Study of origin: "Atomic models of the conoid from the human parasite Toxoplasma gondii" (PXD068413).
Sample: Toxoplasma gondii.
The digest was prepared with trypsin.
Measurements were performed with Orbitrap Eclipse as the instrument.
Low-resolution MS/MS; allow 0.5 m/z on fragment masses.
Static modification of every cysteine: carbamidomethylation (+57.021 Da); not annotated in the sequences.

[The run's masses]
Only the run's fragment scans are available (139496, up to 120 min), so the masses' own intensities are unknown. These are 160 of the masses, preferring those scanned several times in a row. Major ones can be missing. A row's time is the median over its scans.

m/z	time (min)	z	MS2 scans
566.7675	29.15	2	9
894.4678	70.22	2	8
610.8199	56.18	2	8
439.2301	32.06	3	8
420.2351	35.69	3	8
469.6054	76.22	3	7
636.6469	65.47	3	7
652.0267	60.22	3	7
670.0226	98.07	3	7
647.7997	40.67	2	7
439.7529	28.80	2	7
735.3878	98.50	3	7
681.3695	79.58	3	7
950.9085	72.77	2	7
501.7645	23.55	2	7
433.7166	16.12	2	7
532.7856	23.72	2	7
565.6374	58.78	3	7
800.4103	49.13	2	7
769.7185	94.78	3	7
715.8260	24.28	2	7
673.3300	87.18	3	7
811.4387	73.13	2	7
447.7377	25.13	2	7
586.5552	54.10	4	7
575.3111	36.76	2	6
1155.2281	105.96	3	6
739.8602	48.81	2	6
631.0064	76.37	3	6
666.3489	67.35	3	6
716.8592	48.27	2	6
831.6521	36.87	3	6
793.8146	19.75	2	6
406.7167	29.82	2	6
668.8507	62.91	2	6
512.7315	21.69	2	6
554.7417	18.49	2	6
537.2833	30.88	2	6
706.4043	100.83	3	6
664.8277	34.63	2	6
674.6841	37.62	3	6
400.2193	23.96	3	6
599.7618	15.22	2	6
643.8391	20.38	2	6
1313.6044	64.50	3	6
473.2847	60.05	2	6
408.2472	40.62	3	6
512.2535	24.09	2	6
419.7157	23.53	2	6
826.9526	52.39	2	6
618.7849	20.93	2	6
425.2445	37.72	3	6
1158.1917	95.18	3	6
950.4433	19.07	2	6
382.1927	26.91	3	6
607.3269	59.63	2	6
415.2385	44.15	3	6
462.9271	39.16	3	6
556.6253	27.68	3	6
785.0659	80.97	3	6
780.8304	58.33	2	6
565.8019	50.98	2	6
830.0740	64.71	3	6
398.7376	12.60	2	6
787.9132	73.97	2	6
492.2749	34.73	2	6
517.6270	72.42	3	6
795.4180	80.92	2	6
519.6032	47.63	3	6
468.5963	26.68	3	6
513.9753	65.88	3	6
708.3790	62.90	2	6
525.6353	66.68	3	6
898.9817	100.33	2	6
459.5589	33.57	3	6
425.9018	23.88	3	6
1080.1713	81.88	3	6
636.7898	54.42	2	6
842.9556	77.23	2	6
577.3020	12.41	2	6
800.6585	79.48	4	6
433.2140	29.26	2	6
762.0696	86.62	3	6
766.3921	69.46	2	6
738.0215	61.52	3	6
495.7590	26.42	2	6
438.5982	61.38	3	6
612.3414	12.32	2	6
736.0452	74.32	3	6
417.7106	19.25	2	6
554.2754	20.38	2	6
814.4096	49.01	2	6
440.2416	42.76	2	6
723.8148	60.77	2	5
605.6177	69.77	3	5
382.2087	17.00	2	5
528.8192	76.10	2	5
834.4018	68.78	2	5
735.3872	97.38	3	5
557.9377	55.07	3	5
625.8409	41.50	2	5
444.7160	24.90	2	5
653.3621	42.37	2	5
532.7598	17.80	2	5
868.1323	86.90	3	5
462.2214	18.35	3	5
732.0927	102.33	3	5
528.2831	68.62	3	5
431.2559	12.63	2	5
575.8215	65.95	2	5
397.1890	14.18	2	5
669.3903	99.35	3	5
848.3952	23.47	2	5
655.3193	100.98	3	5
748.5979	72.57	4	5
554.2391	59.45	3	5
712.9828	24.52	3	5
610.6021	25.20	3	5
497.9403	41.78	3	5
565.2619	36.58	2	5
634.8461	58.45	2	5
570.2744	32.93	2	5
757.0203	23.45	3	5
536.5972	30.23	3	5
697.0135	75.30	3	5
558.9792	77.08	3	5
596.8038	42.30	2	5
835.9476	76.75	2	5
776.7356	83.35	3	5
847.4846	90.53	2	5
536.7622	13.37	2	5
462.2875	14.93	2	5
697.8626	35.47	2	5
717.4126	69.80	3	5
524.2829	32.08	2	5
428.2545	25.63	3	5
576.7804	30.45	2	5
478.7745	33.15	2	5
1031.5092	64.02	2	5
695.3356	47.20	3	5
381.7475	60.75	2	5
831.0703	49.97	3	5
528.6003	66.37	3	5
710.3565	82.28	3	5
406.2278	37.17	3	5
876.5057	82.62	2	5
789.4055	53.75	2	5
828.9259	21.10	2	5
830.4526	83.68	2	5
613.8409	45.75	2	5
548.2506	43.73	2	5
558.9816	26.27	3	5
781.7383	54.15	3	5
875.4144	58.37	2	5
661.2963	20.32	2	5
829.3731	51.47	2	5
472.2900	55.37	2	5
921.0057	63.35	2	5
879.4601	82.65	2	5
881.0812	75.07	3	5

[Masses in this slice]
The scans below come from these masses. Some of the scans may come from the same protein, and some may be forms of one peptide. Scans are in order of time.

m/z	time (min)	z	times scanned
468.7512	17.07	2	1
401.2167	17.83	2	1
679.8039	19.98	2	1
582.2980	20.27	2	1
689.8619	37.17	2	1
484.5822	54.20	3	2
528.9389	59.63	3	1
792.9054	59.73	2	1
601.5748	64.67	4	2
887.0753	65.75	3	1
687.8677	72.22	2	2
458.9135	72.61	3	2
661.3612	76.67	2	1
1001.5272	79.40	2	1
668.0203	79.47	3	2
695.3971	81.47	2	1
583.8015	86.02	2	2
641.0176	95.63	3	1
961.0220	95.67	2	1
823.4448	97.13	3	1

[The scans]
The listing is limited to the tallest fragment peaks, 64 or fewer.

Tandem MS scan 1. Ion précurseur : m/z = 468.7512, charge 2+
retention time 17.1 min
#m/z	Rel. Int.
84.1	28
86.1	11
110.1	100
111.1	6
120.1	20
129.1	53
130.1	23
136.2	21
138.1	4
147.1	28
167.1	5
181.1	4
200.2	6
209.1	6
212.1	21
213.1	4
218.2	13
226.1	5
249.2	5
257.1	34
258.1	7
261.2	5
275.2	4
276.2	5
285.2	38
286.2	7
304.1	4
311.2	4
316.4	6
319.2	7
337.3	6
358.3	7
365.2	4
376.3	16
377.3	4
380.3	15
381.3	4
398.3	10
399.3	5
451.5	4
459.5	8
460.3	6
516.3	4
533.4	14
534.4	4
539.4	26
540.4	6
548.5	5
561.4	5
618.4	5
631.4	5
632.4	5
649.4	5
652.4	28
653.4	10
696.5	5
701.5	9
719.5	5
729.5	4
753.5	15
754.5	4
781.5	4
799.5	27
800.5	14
Possible peptides:
#1 HFLYGTAK (99%)
Protein: Dense-granule antigen DG32 (TGME49_222170, S8GTZ8)
Explained peaks: y1 147.1 | y2 218.2 | y3 319.2 | y4 376.3 | y5 539.4 | y6 652.4 | y7 799.5 | b2 285.2 | b3 398.3 | b4 561.4 | b5 618.4 | b6 719.5 | y1-H2O 129.1 | y2-H2O 200.2 | y4-H2O 358.3 | y7-H2O 781.5 | b3-H2O 380.3 | b6-H2O 701.5 | a2 257.1 | a4 533.4 | imm(L/I) 86.1 | imm(F) 120.1 | imm(Y) 136.2 | y4 isotope 377.3 | b3-H2O isotope 381.3 | y5 isotope 540.4 | y6 isotope 653.4 | y7 isotope 800.5

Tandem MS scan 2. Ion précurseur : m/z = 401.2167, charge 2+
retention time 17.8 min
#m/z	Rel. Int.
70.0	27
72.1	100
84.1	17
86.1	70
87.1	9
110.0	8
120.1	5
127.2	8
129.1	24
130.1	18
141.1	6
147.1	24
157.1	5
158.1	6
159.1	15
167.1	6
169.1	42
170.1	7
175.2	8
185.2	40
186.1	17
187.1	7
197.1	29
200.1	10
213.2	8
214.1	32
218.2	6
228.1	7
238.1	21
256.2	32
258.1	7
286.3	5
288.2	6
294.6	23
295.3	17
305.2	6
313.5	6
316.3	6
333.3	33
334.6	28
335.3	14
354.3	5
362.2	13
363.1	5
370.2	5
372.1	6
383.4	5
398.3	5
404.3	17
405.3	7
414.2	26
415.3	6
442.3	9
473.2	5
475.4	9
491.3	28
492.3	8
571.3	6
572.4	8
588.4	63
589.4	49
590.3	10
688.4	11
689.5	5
Possible peptides:
#1 VNPSAWK (85%)
#2 something else (15%)
Protein: Dense-granule antigen DG32 (TGME49_222170, S8GTZ8)
Explained peaks: y1 147.1 | y2 333.3 | y3 404.3 | y4 491.3 | y5 588.4 | b2 214.1 | b4 398.3 | y1-H2O 129.1 | y4-H2O 473.2 | y5-NH3 571.3 | b2-NH3 197.1 | a4 370.2 | imm(P) 70.0 | imm(W) 159.1 | y3 isotope 405.3 | y4 isotope 492.3

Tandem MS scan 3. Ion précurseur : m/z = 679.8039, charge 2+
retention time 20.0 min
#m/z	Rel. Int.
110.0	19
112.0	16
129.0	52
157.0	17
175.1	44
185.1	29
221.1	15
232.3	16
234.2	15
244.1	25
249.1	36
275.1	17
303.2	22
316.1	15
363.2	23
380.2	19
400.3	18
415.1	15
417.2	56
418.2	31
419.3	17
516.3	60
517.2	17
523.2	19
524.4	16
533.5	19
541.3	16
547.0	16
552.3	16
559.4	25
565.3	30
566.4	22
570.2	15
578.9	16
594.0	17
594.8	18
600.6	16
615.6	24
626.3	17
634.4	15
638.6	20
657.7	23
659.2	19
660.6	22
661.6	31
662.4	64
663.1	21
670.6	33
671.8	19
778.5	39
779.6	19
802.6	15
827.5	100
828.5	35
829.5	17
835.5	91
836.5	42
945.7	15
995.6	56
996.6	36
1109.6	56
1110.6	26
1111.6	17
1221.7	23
Possible peptides:
#1 M[Oxidation]TNCGVYVNAGR selected as M+1 (99%)
Protein: glutamine--fructose-6-phosphate transaminase (isomerizing) (TGME49_231350, S8F2U3)
Explained peaks: y1 175.1 | y2 232.3 | y3 303.2 | y4 417.2 | y5 516.3 | y7 778.5 | y8 835.5 | y9 995.6 | y10 1109.6 | b2 249.1 | b3 363.2 | b4 523.2 | y4-NH3 400.3 | a2 221.1 | a5 552.3 | prec-H2O++ 670.6 | y5 isotope 517.2 | y7 isotope 779.6 | y8 isotope 836.5 | y9 isotope 996.6 | y10 isotope 1110.6

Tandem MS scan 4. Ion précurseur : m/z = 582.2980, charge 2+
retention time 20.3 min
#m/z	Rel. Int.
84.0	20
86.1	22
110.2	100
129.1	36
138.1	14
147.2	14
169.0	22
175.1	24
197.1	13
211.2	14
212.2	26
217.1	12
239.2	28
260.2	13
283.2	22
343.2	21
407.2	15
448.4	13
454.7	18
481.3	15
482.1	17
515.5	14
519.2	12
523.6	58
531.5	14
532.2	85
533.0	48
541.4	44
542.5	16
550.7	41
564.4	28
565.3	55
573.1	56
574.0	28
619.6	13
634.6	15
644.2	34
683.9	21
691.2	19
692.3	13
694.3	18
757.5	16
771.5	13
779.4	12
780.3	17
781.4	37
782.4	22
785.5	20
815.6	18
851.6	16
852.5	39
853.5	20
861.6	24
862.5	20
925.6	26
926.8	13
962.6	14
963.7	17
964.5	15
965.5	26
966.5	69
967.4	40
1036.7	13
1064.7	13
Possible peptides:
#1 HTNQYLM[Oxidation]LK (99%)
Protein: glutamine--fructose-6-phosphate transaminase (isomerizing) (TGME49_231350, S8F2U3)
Explained peaks: y1 147.2 | y2 260.2 | y3 407.2 | y7 925.6 | b2 239.2 | b4 481.3 | b5 644.2 | b6 757.5 | y1-H2O 129.1 | a2 211.2 | prec-H2O++ 573.1 | imm(L/I) 86.1 | y7 isotope 926.8

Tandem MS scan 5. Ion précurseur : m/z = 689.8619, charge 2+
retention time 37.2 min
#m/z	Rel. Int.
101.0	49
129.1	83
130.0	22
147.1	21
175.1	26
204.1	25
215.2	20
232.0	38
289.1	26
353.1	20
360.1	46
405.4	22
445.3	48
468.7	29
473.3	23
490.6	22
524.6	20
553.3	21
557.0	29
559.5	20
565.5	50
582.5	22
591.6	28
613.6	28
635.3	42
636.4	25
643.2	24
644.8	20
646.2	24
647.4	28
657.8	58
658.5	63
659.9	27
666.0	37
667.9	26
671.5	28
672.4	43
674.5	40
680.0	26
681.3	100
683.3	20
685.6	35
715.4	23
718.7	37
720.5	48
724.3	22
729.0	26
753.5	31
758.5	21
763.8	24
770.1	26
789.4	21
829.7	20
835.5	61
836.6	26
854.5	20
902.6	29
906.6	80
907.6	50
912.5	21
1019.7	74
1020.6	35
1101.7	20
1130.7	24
Possible peptides:
#1 ACQLADFQGLKK (99%)
Protein: glutamine--fructose-6-phosphate transaminase (isomerizing) (TGME49_231350, S8F2U3)
Explained peaks: y1 147.1 | y4 445.3 | y6 720.5 | y7 835.5 | y8 906.6 | y9 1019.7 | b2 232.0 | b3 360.1 | b4 473.3 | y1-H2O 129.1 | y10-NH3 1130.7 | b7-NH3 789.4 | a2 204.1 | prec-H2O++ 681.3 | y7 isotope 836.6 | y8 isotope 907.6 | y9 isotope 1020.6

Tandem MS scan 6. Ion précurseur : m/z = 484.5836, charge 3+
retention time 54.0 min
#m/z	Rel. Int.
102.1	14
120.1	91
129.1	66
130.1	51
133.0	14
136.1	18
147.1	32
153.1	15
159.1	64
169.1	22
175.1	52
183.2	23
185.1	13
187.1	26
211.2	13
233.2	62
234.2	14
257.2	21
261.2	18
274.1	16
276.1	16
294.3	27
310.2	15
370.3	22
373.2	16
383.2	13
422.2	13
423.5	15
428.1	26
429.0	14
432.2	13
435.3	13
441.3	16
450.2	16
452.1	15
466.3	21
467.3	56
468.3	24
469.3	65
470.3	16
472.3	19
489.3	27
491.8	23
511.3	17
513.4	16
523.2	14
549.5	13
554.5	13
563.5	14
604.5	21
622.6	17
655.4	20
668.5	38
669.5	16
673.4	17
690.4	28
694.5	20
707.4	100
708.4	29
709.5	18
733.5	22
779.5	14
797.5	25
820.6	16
Possible peptides:
#1 SGKPVWENM[Oxidation]LFK (99%)
Protein: Dense-granule antigen DG32 (TGME49_222170, S8GTZ8)
Explained peaks: y1 147.1 | y2 294.3 | y4 554.5 | y5 668.5 | y6 797.5 | b4 370.3 | b5 469.3 | b6 655.4 | y1-H2O 129.1 | imm(F) 120.1 | imm(W) 159.1 | b5 isotope 470.3 | y5 isotope 669.5

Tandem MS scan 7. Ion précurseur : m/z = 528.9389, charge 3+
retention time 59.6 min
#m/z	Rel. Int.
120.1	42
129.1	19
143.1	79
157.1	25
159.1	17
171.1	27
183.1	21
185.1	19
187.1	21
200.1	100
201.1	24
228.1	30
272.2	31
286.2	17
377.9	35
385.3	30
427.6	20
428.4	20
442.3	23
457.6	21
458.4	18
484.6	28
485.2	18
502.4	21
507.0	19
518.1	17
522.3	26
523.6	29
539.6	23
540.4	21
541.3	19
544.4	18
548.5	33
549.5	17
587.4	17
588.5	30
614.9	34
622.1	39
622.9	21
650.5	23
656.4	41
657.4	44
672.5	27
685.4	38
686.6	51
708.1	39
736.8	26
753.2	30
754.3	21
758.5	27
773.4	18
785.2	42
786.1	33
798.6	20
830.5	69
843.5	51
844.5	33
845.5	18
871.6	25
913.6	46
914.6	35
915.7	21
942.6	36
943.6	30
Possible peptides:
#1 AVDASEVDIYHLPR (99%)
Protein: glutamine--fructose-6-phosphate transaminase (isomerizing) (TGME49_231350, S8F2U3)
Explained peaks: y2 272.2 | y3 385.3 | y4 522.3 | y5 685.4 | y6 798.6 | y7 913.6 | y7++ 457.6 | y8++ 507.0 | y10++ 614.9 | y11++ 650.5 | y12++ 708.1 | b2 171.1 | b3 286.2 | b7 672.5 | b12++ 657.4 | y1-H2O 157.1 | a2 143.1 | y7 isotope 914.6

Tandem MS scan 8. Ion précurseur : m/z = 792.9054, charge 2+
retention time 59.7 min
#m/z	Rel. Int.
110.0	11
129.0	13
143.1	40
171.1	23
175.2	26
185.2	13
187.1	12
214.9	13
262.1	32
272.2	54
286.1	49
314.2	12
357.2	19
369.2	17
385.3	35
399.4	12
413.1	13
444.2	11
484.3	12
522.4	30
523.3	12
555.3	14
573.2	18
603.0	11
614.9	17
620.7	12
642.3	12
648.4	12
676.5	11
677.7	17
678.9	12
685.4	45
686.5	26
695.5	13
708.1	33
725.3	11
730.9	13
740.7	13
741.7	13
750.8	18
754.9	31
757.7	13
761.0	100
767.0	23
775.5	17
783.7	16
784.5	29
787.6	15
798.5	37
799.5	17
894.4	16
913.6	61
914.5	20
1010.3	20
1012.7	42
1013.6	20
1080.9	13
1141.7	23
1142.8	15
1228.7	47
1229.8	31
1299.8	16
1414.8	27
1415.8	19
The same neutral mass as scan 7, in a different charge state and at about the same time. Shared peaks include that scan's y2, y3, y4, y5, y6, y7, y10++ and y12++.
Possible peptides:
#1 AVDASEVDIYHLPR (99%)
Protein: glutamine--fructose-6-phosphate transaminase (isomerizing) (TGME49_231350, S8F2U3)
Explained peaks: y1 175.2 | y2 272.2 | y3 385.3 | y4 522.4 | y5 685.4 | y6 798.5 | y7 913.6 | y8 1012.7 | y9 1141.7 | y10 1228.7 | y10++ 614.9 | y11 1299.8 | y12 1414.8 | y12++ 708.1 | y13++ 757.7 | b2 171.1 | b3 286.1 | b4 357.2 | b5 444.2 | b6 573.2 | b6-H2O 555.3 | a2 143.1 | imm(H) 110.0 | y4 isotope 523.3 | y5 isotope 686.5 | y6 isotope 799.5 | y7 isotope 914.5 | y8 isotope 1013.6 | y9 isotope 1142.8 | y10 isotope 1229.8 | y12 isotope 1415.8

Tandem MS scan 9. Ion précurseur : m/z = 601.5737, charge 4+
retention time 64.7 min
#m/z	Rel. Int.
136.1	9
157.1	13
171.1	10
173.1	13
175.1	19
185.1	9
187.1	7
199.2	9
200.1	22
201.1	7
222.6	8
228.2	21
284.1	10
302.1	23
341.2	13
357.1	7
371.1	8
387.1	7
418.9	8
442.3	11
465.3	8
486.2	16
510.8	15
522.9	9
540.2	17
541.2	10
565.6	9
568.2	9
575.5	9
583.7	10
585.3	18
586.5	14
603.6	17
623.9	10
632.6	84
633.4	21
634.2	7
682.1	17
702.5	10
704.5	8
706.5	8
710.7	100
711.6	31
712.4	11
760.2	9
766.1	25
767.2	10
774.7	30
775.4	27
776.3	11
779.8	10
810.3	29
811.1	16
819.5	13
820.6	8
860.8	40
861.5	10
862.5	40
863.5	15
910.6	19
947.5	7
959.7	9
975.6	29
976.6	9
Possible peptides:
#1 DGEIAVVTAQGVGQLEATRPVHR (99%)
Protein: glutamine--fructose-6-phosphate transaminase (isomerizing) (TGME49_231350, S8F2U3)
Explained peaks: y1 175.1 | y7++ 418.9 | y11++ 632.6 | y12++ 682.1 | y13++ 710.7 | y14++ 774.7 | y16++ 860.8 | y18++ 959.7 | b2 173.1 | b3 302.1 | b5 486.2 | b6 585.3 | y8-H2O 947.5 | b17-H2O++ 811.1 | b18-H2O++ 861.5 | a4 387.1

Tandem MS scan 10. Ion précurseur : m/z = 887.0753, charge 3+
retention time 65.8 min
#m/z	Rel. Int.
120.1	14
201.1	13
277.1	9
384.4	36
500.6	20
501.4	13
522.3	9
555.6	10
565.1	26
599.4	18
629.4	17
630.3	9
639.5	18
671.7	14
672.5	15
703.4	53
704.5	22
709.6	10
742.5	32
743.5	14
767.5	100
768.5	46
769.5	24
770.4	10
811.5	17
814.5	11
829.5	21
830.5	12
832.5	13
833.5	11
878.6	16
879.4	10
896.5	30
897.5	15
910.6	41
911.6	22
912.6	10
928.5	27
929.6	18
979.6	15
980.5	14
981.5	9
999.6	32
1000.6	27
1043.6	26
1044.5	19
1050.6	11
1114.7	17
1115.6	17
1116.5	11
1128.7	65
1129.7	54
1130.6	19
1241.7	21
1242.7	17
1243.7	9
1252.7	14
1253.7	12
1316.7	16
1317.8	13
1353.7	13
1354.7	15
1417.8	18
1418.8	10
Possible peptides: no peptide assigned

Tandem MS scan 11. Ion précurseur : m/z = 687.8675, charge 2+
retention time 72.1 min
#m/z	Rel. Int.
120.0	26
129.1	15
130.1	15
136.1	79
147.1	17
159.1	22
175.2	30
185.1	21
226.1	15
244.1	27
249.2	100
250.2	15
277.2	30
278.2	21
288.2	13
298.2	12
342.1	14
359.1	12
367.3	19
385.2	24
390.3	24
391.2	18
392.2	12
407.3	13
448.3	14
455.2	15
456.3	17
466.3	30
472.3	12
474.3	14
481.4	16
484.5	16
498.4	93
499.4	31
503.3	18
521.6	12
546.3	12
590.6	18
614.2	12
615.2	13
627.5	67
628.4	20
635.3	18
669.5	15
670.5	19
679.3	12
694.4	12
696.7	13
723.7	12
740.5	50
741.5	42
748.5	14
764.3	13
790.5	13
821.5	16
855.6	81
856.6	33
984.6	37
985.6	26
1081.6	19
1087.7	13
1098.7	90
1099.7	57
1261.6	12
Possible peptides:
#1 LYNEDLEPLLR (99%)
Protein: Dense-granule antigen DG32 (TGME49_222170, S8GTZ8)
Explained peaks: y1 175.2 | y2 288.2 | y4 498.4 | y5 627.5 | y6 740.5 | y7 855.6 | y8 984.6 | y9 1098.7 | y10 1261.6 | b2 277.2 | b3 391.2 | b5 635.3 | b6 748.5 | b9 1087.7 | b4-NH3 503.3 | a2 249.2 | imm(Y) 136.1 | y4 isotope 499.4 | y5 isotope 628.4 | y7 isotope 856.6 | y8 isotope 985.6 | y9 isotope 1099.7

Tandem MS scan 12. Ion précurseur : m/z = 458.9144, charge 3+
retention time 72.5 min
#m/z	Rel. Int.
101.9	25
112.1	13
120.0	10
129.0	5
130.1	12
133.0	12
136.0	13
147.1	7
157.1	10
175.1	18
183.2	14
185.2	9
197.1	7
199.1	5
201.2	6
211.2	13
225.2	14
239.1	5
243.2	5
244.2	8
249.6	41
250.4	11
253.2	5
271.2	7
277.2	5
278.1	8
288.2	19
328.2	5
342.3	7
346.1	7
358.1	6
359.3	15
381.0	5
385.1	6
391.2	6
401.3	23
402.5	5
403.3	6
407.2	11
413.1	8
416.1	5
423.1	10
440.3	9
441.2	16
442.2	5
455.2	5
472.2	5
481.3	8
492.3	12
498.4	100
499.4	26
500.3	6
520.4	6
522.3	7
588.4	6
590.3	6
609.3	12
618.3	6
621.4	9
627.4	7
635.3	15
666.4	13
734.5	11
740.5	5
The same neutral mass as scan 11, in a different charge state and at about the same time. Recurring here: scan 11's b2, b3, b5, y1, y2, y4, y5 and y6.
Possible peptides:
#1 LYNEDLEPLLR (99%)
Protein: Dense-granule antigen DG32 (TGME49_222170, S8GTZ8)
Explained peaks: y1 175.1 | y2 288.2 | y3 401.3 | y3++ 201.2 | y4 498.4 | y4++ 249.6 | y5 627.4 | y6 740.5 | b2 277.2 | b3 391.2 | b4 520.4 | b5 635.3 | y1-H2O 157.1 | y2-NH3 271.2 | y4-NH3 481.3 | b5-NH3 618.3 | imm(Y) 136.0 | y4 isotope 499.4

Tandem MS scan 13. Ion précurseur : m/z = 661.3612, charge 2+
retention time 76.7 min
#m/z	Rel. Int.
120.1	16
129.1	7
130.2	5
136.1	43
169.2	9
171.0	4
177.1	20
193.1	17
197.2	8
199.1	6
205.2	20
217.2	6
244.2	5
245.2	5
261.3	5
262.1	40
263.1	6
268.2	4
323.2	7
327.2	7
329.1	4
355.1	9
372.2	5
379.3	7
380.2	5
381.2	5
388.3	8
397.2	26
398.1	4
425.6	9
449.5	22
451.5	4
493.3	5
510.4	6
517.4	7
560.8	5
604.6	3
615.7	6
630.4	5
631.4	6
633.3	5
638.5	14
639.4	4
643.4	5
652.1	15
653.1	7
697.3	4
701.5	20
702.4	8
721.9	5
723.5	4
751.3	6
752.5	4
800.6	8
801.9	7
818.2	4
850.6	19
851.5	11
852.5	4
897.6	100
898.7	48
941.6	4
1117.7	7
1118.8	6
Possible peptides:
#1 GFGYPVALEGALK (99%)
Protein: glutamine--fructose-6-phosphate transaminase (isomerizing) (TGME49_231350, S8F2U3)
Explained peaks: y4 388.3 | y5 517.4 | y6 630.4 | y7 701.5 | y8 800.6 | y9 897.6 | y9++ 449.5 | y11 1117.7 | b2 205.2 | b3 262.1 | y1-H2O 129.1 | b3-H2O 244.2 | a2 177.1 | a4 397.2 | imm(F) 120.1 | imm(Y) 136.1 | y7 isotope 702.4 | y9 isotope 898.7 | y11 isotope 1118.8

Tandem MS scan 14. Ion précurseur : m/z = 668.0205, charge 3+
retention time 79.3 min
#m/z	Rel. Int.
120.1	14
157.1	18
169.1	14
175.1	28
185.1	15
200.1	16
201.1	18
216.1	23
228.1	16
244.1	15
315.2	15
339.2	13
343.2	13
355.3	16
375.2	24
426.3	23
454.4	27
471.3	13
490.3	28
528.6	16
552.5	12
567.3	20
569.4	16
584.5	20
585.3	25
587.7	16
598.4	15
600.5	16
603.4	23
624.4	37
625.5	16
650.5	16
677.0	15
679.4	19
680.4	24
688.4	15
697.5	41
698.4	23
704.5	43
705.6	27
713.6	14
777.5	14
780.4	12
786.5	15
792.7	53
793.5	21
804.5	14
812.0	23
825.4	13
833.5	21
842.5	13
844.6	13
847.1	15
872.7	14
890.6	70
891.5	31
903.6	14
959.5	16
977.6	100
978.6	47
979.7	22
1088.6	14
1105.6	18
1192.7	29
Possible peptides:
#1 QDAGVLLLSQSGETLDTVR (99%)
Protein: glutamine--fructose-6-phosphate transaminase (isomerizing) (TGME49_231350, S8F2U3)
Explained peaks: y1 175.1 | y3 375.2 | y4 490.3 | y5 603.4 | y6 704.5 | y7 833.5 | y8 890.6 | y9 977.6 | y10 1105.6 | y11 1192.7 | y16++ 844.6 | b2 244.1 | b3 315.2 | b5 471.3 | b6 584.5 | b7 697.5 | y9-H2O 959.5 | y10-NH3 1088.6 | b4-NH3 355.3 | b7-H2O 679.4 | b7-NH3 680.4 | b7 isotope 698.4 | y8 isotope 891.5 | y9 isotope 978.6

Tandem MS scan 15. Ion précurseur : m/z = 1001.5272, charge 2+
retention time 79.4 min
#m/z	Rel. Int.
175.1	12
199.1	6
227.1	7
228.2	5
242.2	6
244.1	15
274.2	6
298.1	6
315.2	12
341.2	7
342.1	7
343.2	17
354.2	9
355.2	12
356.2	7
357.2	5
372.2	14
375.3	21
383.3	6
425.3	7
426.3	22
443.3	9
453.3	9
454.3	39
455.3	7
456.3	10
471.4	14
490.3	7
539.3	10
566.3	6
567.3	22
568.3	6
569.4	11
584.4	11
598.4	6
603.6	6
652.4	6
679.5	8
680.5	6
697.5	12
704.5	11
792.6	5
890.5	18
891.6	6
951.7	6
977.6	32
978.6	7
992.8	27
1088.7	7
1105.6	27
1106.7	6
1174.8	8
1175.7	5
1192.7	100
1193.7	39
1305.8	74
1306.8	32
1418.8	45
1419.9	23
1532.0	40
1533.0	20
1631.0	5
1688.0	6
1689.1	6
Same neutral mass as scan 14, at another charge and at about the same time. Recurring here: scan 14's y1, y3, y4, y6, y8, y9, y10 and y11.
Possible peptides:
#1 QDAGVLLLSQSGETLDTVR (99%)
Protein: glutamine--fructose-6-phosphate transaminase (isomerizing) (TGME49_231350, S8F2U3)
Explained peaks: y1 175.1 | y2 274.2 | y3 375.3 | y4 490.3 | y6 704.5 | y8 890.5 | y9 977.6 | y10 1105.6 | y11 1192.7 | y12 1305.8 | y13 1418.8 | y14 1532.0 | y15 1631.0 | y16 1688.0 | b2 244.1 | b3 315.2 | b4 372.2 | b5 471.4 | b6 584.4 | b7 697.5 | y10-NH3 1088.7 | y11-H2O 1174.8 | b2-NH3 227.1 | b3-NH3 298.1 | b4-H2O 354.2 | b4-NH3 355.2 | b5-H2O 453.3 | b5-NH3 454.3 | b6-H2O 566.3 | b6-NH3 567.3 | b7-H2O 679.5 | b8-H2O 792.6 | a5 443.3 | prec-H2O++ 992.8 | b5-NH3 isotope 455.3 | b6-NH3 isotope 568.3 | y8 isotope 891.6 | y9 isotope 978.6 | y10 isotope 1106.7 | y11 isotope 1193.7 | y12 isotope 1306.8 | y13 isotope 1419.9 | y14 isotope 1533.0 | y16 isotope 1689.1

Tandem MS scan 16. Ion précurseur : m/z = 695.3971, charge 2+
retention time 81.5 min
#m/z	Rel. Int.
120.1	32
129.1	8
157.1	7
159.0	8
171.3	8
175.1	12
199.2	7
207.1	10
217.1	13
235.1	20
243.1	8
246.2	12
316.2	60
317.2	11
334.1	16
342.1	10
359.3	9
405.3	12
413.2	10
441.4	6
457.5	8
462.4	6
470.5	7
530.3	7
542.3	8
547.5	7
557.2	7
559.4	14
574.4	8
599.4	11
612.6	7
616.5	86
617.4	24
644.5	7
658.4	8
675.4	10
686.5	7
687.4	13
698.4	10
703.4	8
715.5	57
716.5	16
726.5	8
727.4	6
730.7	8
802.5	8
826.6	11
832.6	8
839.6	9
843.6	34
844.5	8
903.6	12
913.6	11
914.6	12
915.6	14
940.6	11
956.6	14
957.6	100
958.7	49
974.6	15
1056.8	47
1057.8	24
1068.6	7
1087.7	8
Possible peptides:
#1 FSVVNQVGSLLAR (99%)
Protein: glutamine--fructose-6-phosphate transaminase (isomerizing) (TGME49_231350, S8F2U3)
Explained peaks: y1 175.1 | y2 246.2 | y3 359.3 | y5 559.4 | y6 616.5 | y7 715.5 | y8 843.6 | y9 957.6 | y10 1056.8 | b2 235.1 | b3 334.1 | b5 547.5 | b6 675.4 | y1-H2O 157.1 | y5-NH3 542.3 | y6-NH3 599.4 | y7-NH3 698.4 | y9-NH3 940.6 | y9-H2O++ 470.5 | b2-H2O 217.1 | b3-H2O 316.2 | b5-NH3 530.3 | b6-NH3 658.4 | a2 207.1 | a4 405.3 | prec-H2O++ 686.5 | y6 isotope 617.4 | y7 isotope 716.5 | y8 isotope 844.5 | y9 isotope 958.7 | y10 isotope 1057.8

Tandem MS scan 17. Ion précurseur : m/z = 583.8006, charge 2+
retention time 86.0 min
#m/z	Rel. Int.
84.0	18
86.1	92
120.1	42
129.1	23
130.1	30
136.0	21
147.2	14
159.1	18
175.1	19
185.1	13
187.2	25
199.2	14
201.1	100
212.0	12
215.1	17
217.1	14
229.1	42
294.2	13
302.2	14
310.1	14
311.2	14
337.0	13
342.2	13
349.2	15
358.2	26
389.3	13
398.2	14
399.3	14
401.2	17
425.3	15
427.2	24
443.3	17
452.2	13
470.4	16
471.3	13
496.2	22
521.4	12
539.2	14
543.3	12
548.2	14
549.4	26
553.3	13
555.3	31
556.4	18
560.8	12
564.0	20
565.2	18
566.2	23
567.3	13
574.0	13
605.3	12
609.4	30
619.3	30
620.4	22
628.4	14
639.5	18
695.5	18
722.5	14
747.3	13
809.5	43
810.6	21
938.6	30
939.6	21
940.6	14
Possible peptides:
#1 DLESILFDSK (99%)
Protein: Dense-granule antigen DG32 (TGME49_222170, S8GTZ8)
Explained peaks: y1 147.2 | y3 349.2 | y4 496.2 | y5 609.4 | y6 722.5 | y7 809.5 | y8 938.6 | b2 229.1 | b3 358.2 | y1-NH3 130.1 | y2-NH3 217.1 | b4-H2O 427.2 | a2 201.1 | imm(L/I) 86.1 | imm(F) 120.1 | y7 isotope 810.6 | y8 isotope 939.6

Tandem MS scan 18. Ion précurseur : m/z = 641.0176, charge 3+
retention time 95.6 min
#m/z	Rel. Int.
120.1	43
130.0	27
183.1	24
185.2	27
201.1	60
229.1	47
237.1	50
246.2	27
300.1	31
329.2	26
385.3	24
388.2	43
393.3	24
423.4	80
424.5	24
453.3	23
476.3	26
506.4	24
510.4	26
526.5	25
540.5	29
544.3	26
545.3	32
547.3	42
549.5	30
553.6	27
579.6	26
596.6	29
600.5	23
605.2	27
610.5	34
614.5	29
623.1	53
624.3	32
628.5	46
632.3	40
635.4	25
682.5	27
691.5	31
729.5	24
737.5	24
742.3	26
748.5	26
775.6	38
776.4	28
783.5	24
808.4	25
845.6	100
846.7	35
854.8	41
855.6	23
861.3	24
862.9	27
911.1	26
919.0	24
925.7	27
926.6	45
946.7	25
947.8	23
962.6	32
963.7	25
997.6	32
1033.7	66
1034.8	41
Possible peptides:
#1 VEALTNM[Oxidation]ISTPIELFVK (99%)
Protein: Dense-granule antigen DG32 (TGME49_222170, S8GTZ8)
Explained peaks: y2 246.2 | y3 393.3 | y4 506.4 | y5 635.4 | y6 748.5 | y7 845.6 | y7++ 423.4 | y8 946.7 | y9 1033.7 | b2 229.1 | b3 300.1 | b6 628.5 | b7 775.6 | a2 201.1 | a4 385.3 | imm(F) 120.1 | y7 isotope 846.7 | y9 isotope 1034.8

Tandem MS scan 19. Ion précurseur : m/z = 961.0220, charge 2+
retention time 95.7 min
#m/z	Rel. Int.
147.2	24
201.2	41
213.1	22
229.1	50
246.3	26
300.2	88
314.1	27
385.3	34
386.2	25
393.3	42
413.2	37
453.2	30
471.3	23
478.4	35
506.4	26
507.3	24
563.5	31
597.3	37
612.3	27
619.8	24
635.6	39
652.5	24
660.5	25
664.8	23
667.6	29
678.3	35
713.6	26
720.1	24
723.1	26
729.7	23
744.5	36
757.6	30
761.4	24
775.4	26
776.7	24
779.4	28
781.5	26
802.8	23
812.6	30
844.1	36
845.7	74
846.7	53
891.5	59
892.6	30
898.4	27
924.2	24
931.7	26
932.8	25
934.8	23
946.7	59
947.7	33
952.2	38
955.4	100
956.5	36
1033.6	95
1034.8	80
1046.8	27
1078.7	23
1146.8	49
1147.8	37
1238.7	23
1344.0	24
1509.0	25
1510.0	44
The same neutral mass as scan 18, at another charge and at about the same time. The peaks in common include scan 18's b7, y2, y3, y4, y5, y7, y8 and y9.
Possible peptides:
#1 VEALTNM[Oxidation]ISTPIELFVK (99%)
Protein: Dense-granule antigen DG32 (TGME49_222170, S8GTZ8)
Explained peaks: y1 147.2 | y2 246.3 | y3 393.3 | y4 506.4 | y5 635.6 | y7 845.7 | y8 946.7 | y9 1033.6 | y10 1146.8 | y13 1509.0 | b2 229.1 | b3 300.2 | b4 413.2 | b7 775.4 | a2 201.2 | a4 385.3 | prec-H2O++ 952.2 | y8 isotope 947.7 | y10 isotope 1147.8

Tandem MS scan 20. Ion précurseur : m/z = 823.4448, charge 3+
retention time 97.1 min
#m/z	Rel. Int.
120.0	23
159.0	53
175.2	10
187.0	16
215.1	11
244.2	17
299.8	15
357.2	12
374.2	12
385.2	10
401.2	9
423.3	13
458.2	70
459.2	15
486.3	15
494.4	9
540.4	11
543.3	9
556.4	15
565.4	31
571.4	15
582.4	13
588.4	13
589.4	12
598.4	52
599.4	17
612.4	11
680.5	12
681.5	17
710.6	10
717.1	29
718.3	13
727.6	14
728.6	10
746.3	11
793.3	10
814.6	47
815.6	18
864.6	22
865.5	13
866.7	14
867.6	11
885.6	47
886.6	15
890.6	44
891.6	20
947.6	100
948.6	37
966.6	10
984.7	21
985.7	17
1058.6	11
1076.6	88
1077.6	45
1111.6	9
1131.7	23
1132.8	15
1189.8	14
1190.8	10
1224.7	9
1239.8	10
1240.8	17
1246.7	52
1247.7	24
Possible peptides:
#1 NGSPLLVGSVGDQLFVASEPAALAR (99%)
Protein: glutamine--fructose-6-phosphate transaminase (isomerizing) (TGME49_231350, S8F2U3)
Explained peaks: y1 175.2 | y6 598.4 | y6++ 299.8 | y7 727.6 | y8 814.6 | y9 885.6 | y11 1131.7 | b6 582.4 | b7 681.5 | b13 1224.7 | y10-H2O 966.6 | b6-NH3 565.4 | y10 or b20++ 984.7 | imm(F) 120.0 | y6 isotope 599.4 | y8 isotope 815.6 | y9 isotope 886.6 | y11 isotope 1132.8

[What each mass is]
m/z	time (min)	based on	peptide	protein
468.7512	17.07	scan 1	HFLYGTAK	Dense-granule antigen DG32 (S8GTZ8)
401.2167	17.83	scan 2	VNPSAWK	Dense-granule antigen DG32 (S8GTZ8)
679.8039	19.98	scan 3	M[Oxidation]TNCGVYVNAGR selected as M+1	glutamine--fructose-6-phosphate transaminase (isomerizing) (S8F2U3)
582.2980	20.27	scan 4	HTNQYLM[Oxidation]LK	glutamine--fructose-6-phosphate transaminase (isomerizing) (S8F2U3)
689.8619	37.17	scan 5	ACQLADFQGLKK	glutamine--fructose-6-phosphate transaminase (isomerizing) (S8F2U3)
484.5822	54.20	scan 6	SGKPVWENM[Oxidation]LFK	Dense-granule antigen DG32 (S8GTZ8)
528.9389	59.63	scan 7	AVDASEVDIYHLPR	glutamine--fructose-6-phosphate transaminase (isomerizing) (S8F2U3)
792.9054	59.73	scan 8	AVDASEVDIYHLPR	glutamine--fructose-6-phosphate transaminase (isomerizing) (S8F2U3)
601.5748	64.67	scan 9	DGEIAVVTAQGVGQLEATRPVHR	glutamine--fructose-6-phosphate transaminase (isomerizing) (S8F2U3)
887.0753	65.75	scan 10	no label	-
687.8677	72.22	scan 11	LYNEDLEPLLR	Dense-granule antigen DG32 (S8GTZ8)
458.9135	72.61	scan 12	LYNEDLEPLLR	Dense-granule antigen DG32 (S8GTZ8)
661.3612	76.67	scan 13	GFGYPVALEGALK	glutamine--fructose-6-phosphate transaminase (isomerizing) (S8F2U3)
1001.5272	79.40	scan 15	QDAGVLLLSQSGETLDTVR	glutamine--fructose-6-phosphate transaminase (isomerizing) (S8F2U3)
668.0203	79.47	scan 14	QDAGVLLLSQSGETLDTVR	glutamine--fructose-6-phosphate transaminase (isomerizing) (S8F2U3)
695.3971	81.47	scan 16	FSVVNQVGSLLAR	glutamine--fructose-6-phosphate transaminase (isomerizing) (S8F2U3)
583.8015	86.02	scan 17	DLESILFDSK	Dense-granule antigen DG32 (S8GTZ8)
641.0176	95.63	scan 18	VEALTNM[Oxidation]ISTPIELFVK	Dense-granule antigen DG32 (S8GTZ8)
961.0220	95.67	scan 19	VEALTNM[Oxidation]ISTPIELFVK	Dense-granule antigen DG32 (S8GTZ8)
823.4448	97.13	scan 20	NGSPLLVGSVGDQLFVASEPAALAR	glutamine--fructose-6-phosphate transaminase (isomerizing) (S8F2U3)

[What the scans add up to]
- Scans 1, 2, 6, 11, 12, 17, 18 and 19: 6 peptides of Dense-granule antigen DG32 (TGME49_222170, S8GTZ8). These scans cover residues 119-135, 145-156, 179-193, 229-239 and 246-255 of its 300 residues.
- Scans 3, 4, 5, 7, 8, 9, 13, 14, 15, 16 and 20: 9 peptides of glutamine--fructose-6-phosphate transaminase (isomerizing) (TGME49_231350, S8F2U3). These scans cover residues 465-521, 614-683 and 763-775 of its 898 residues.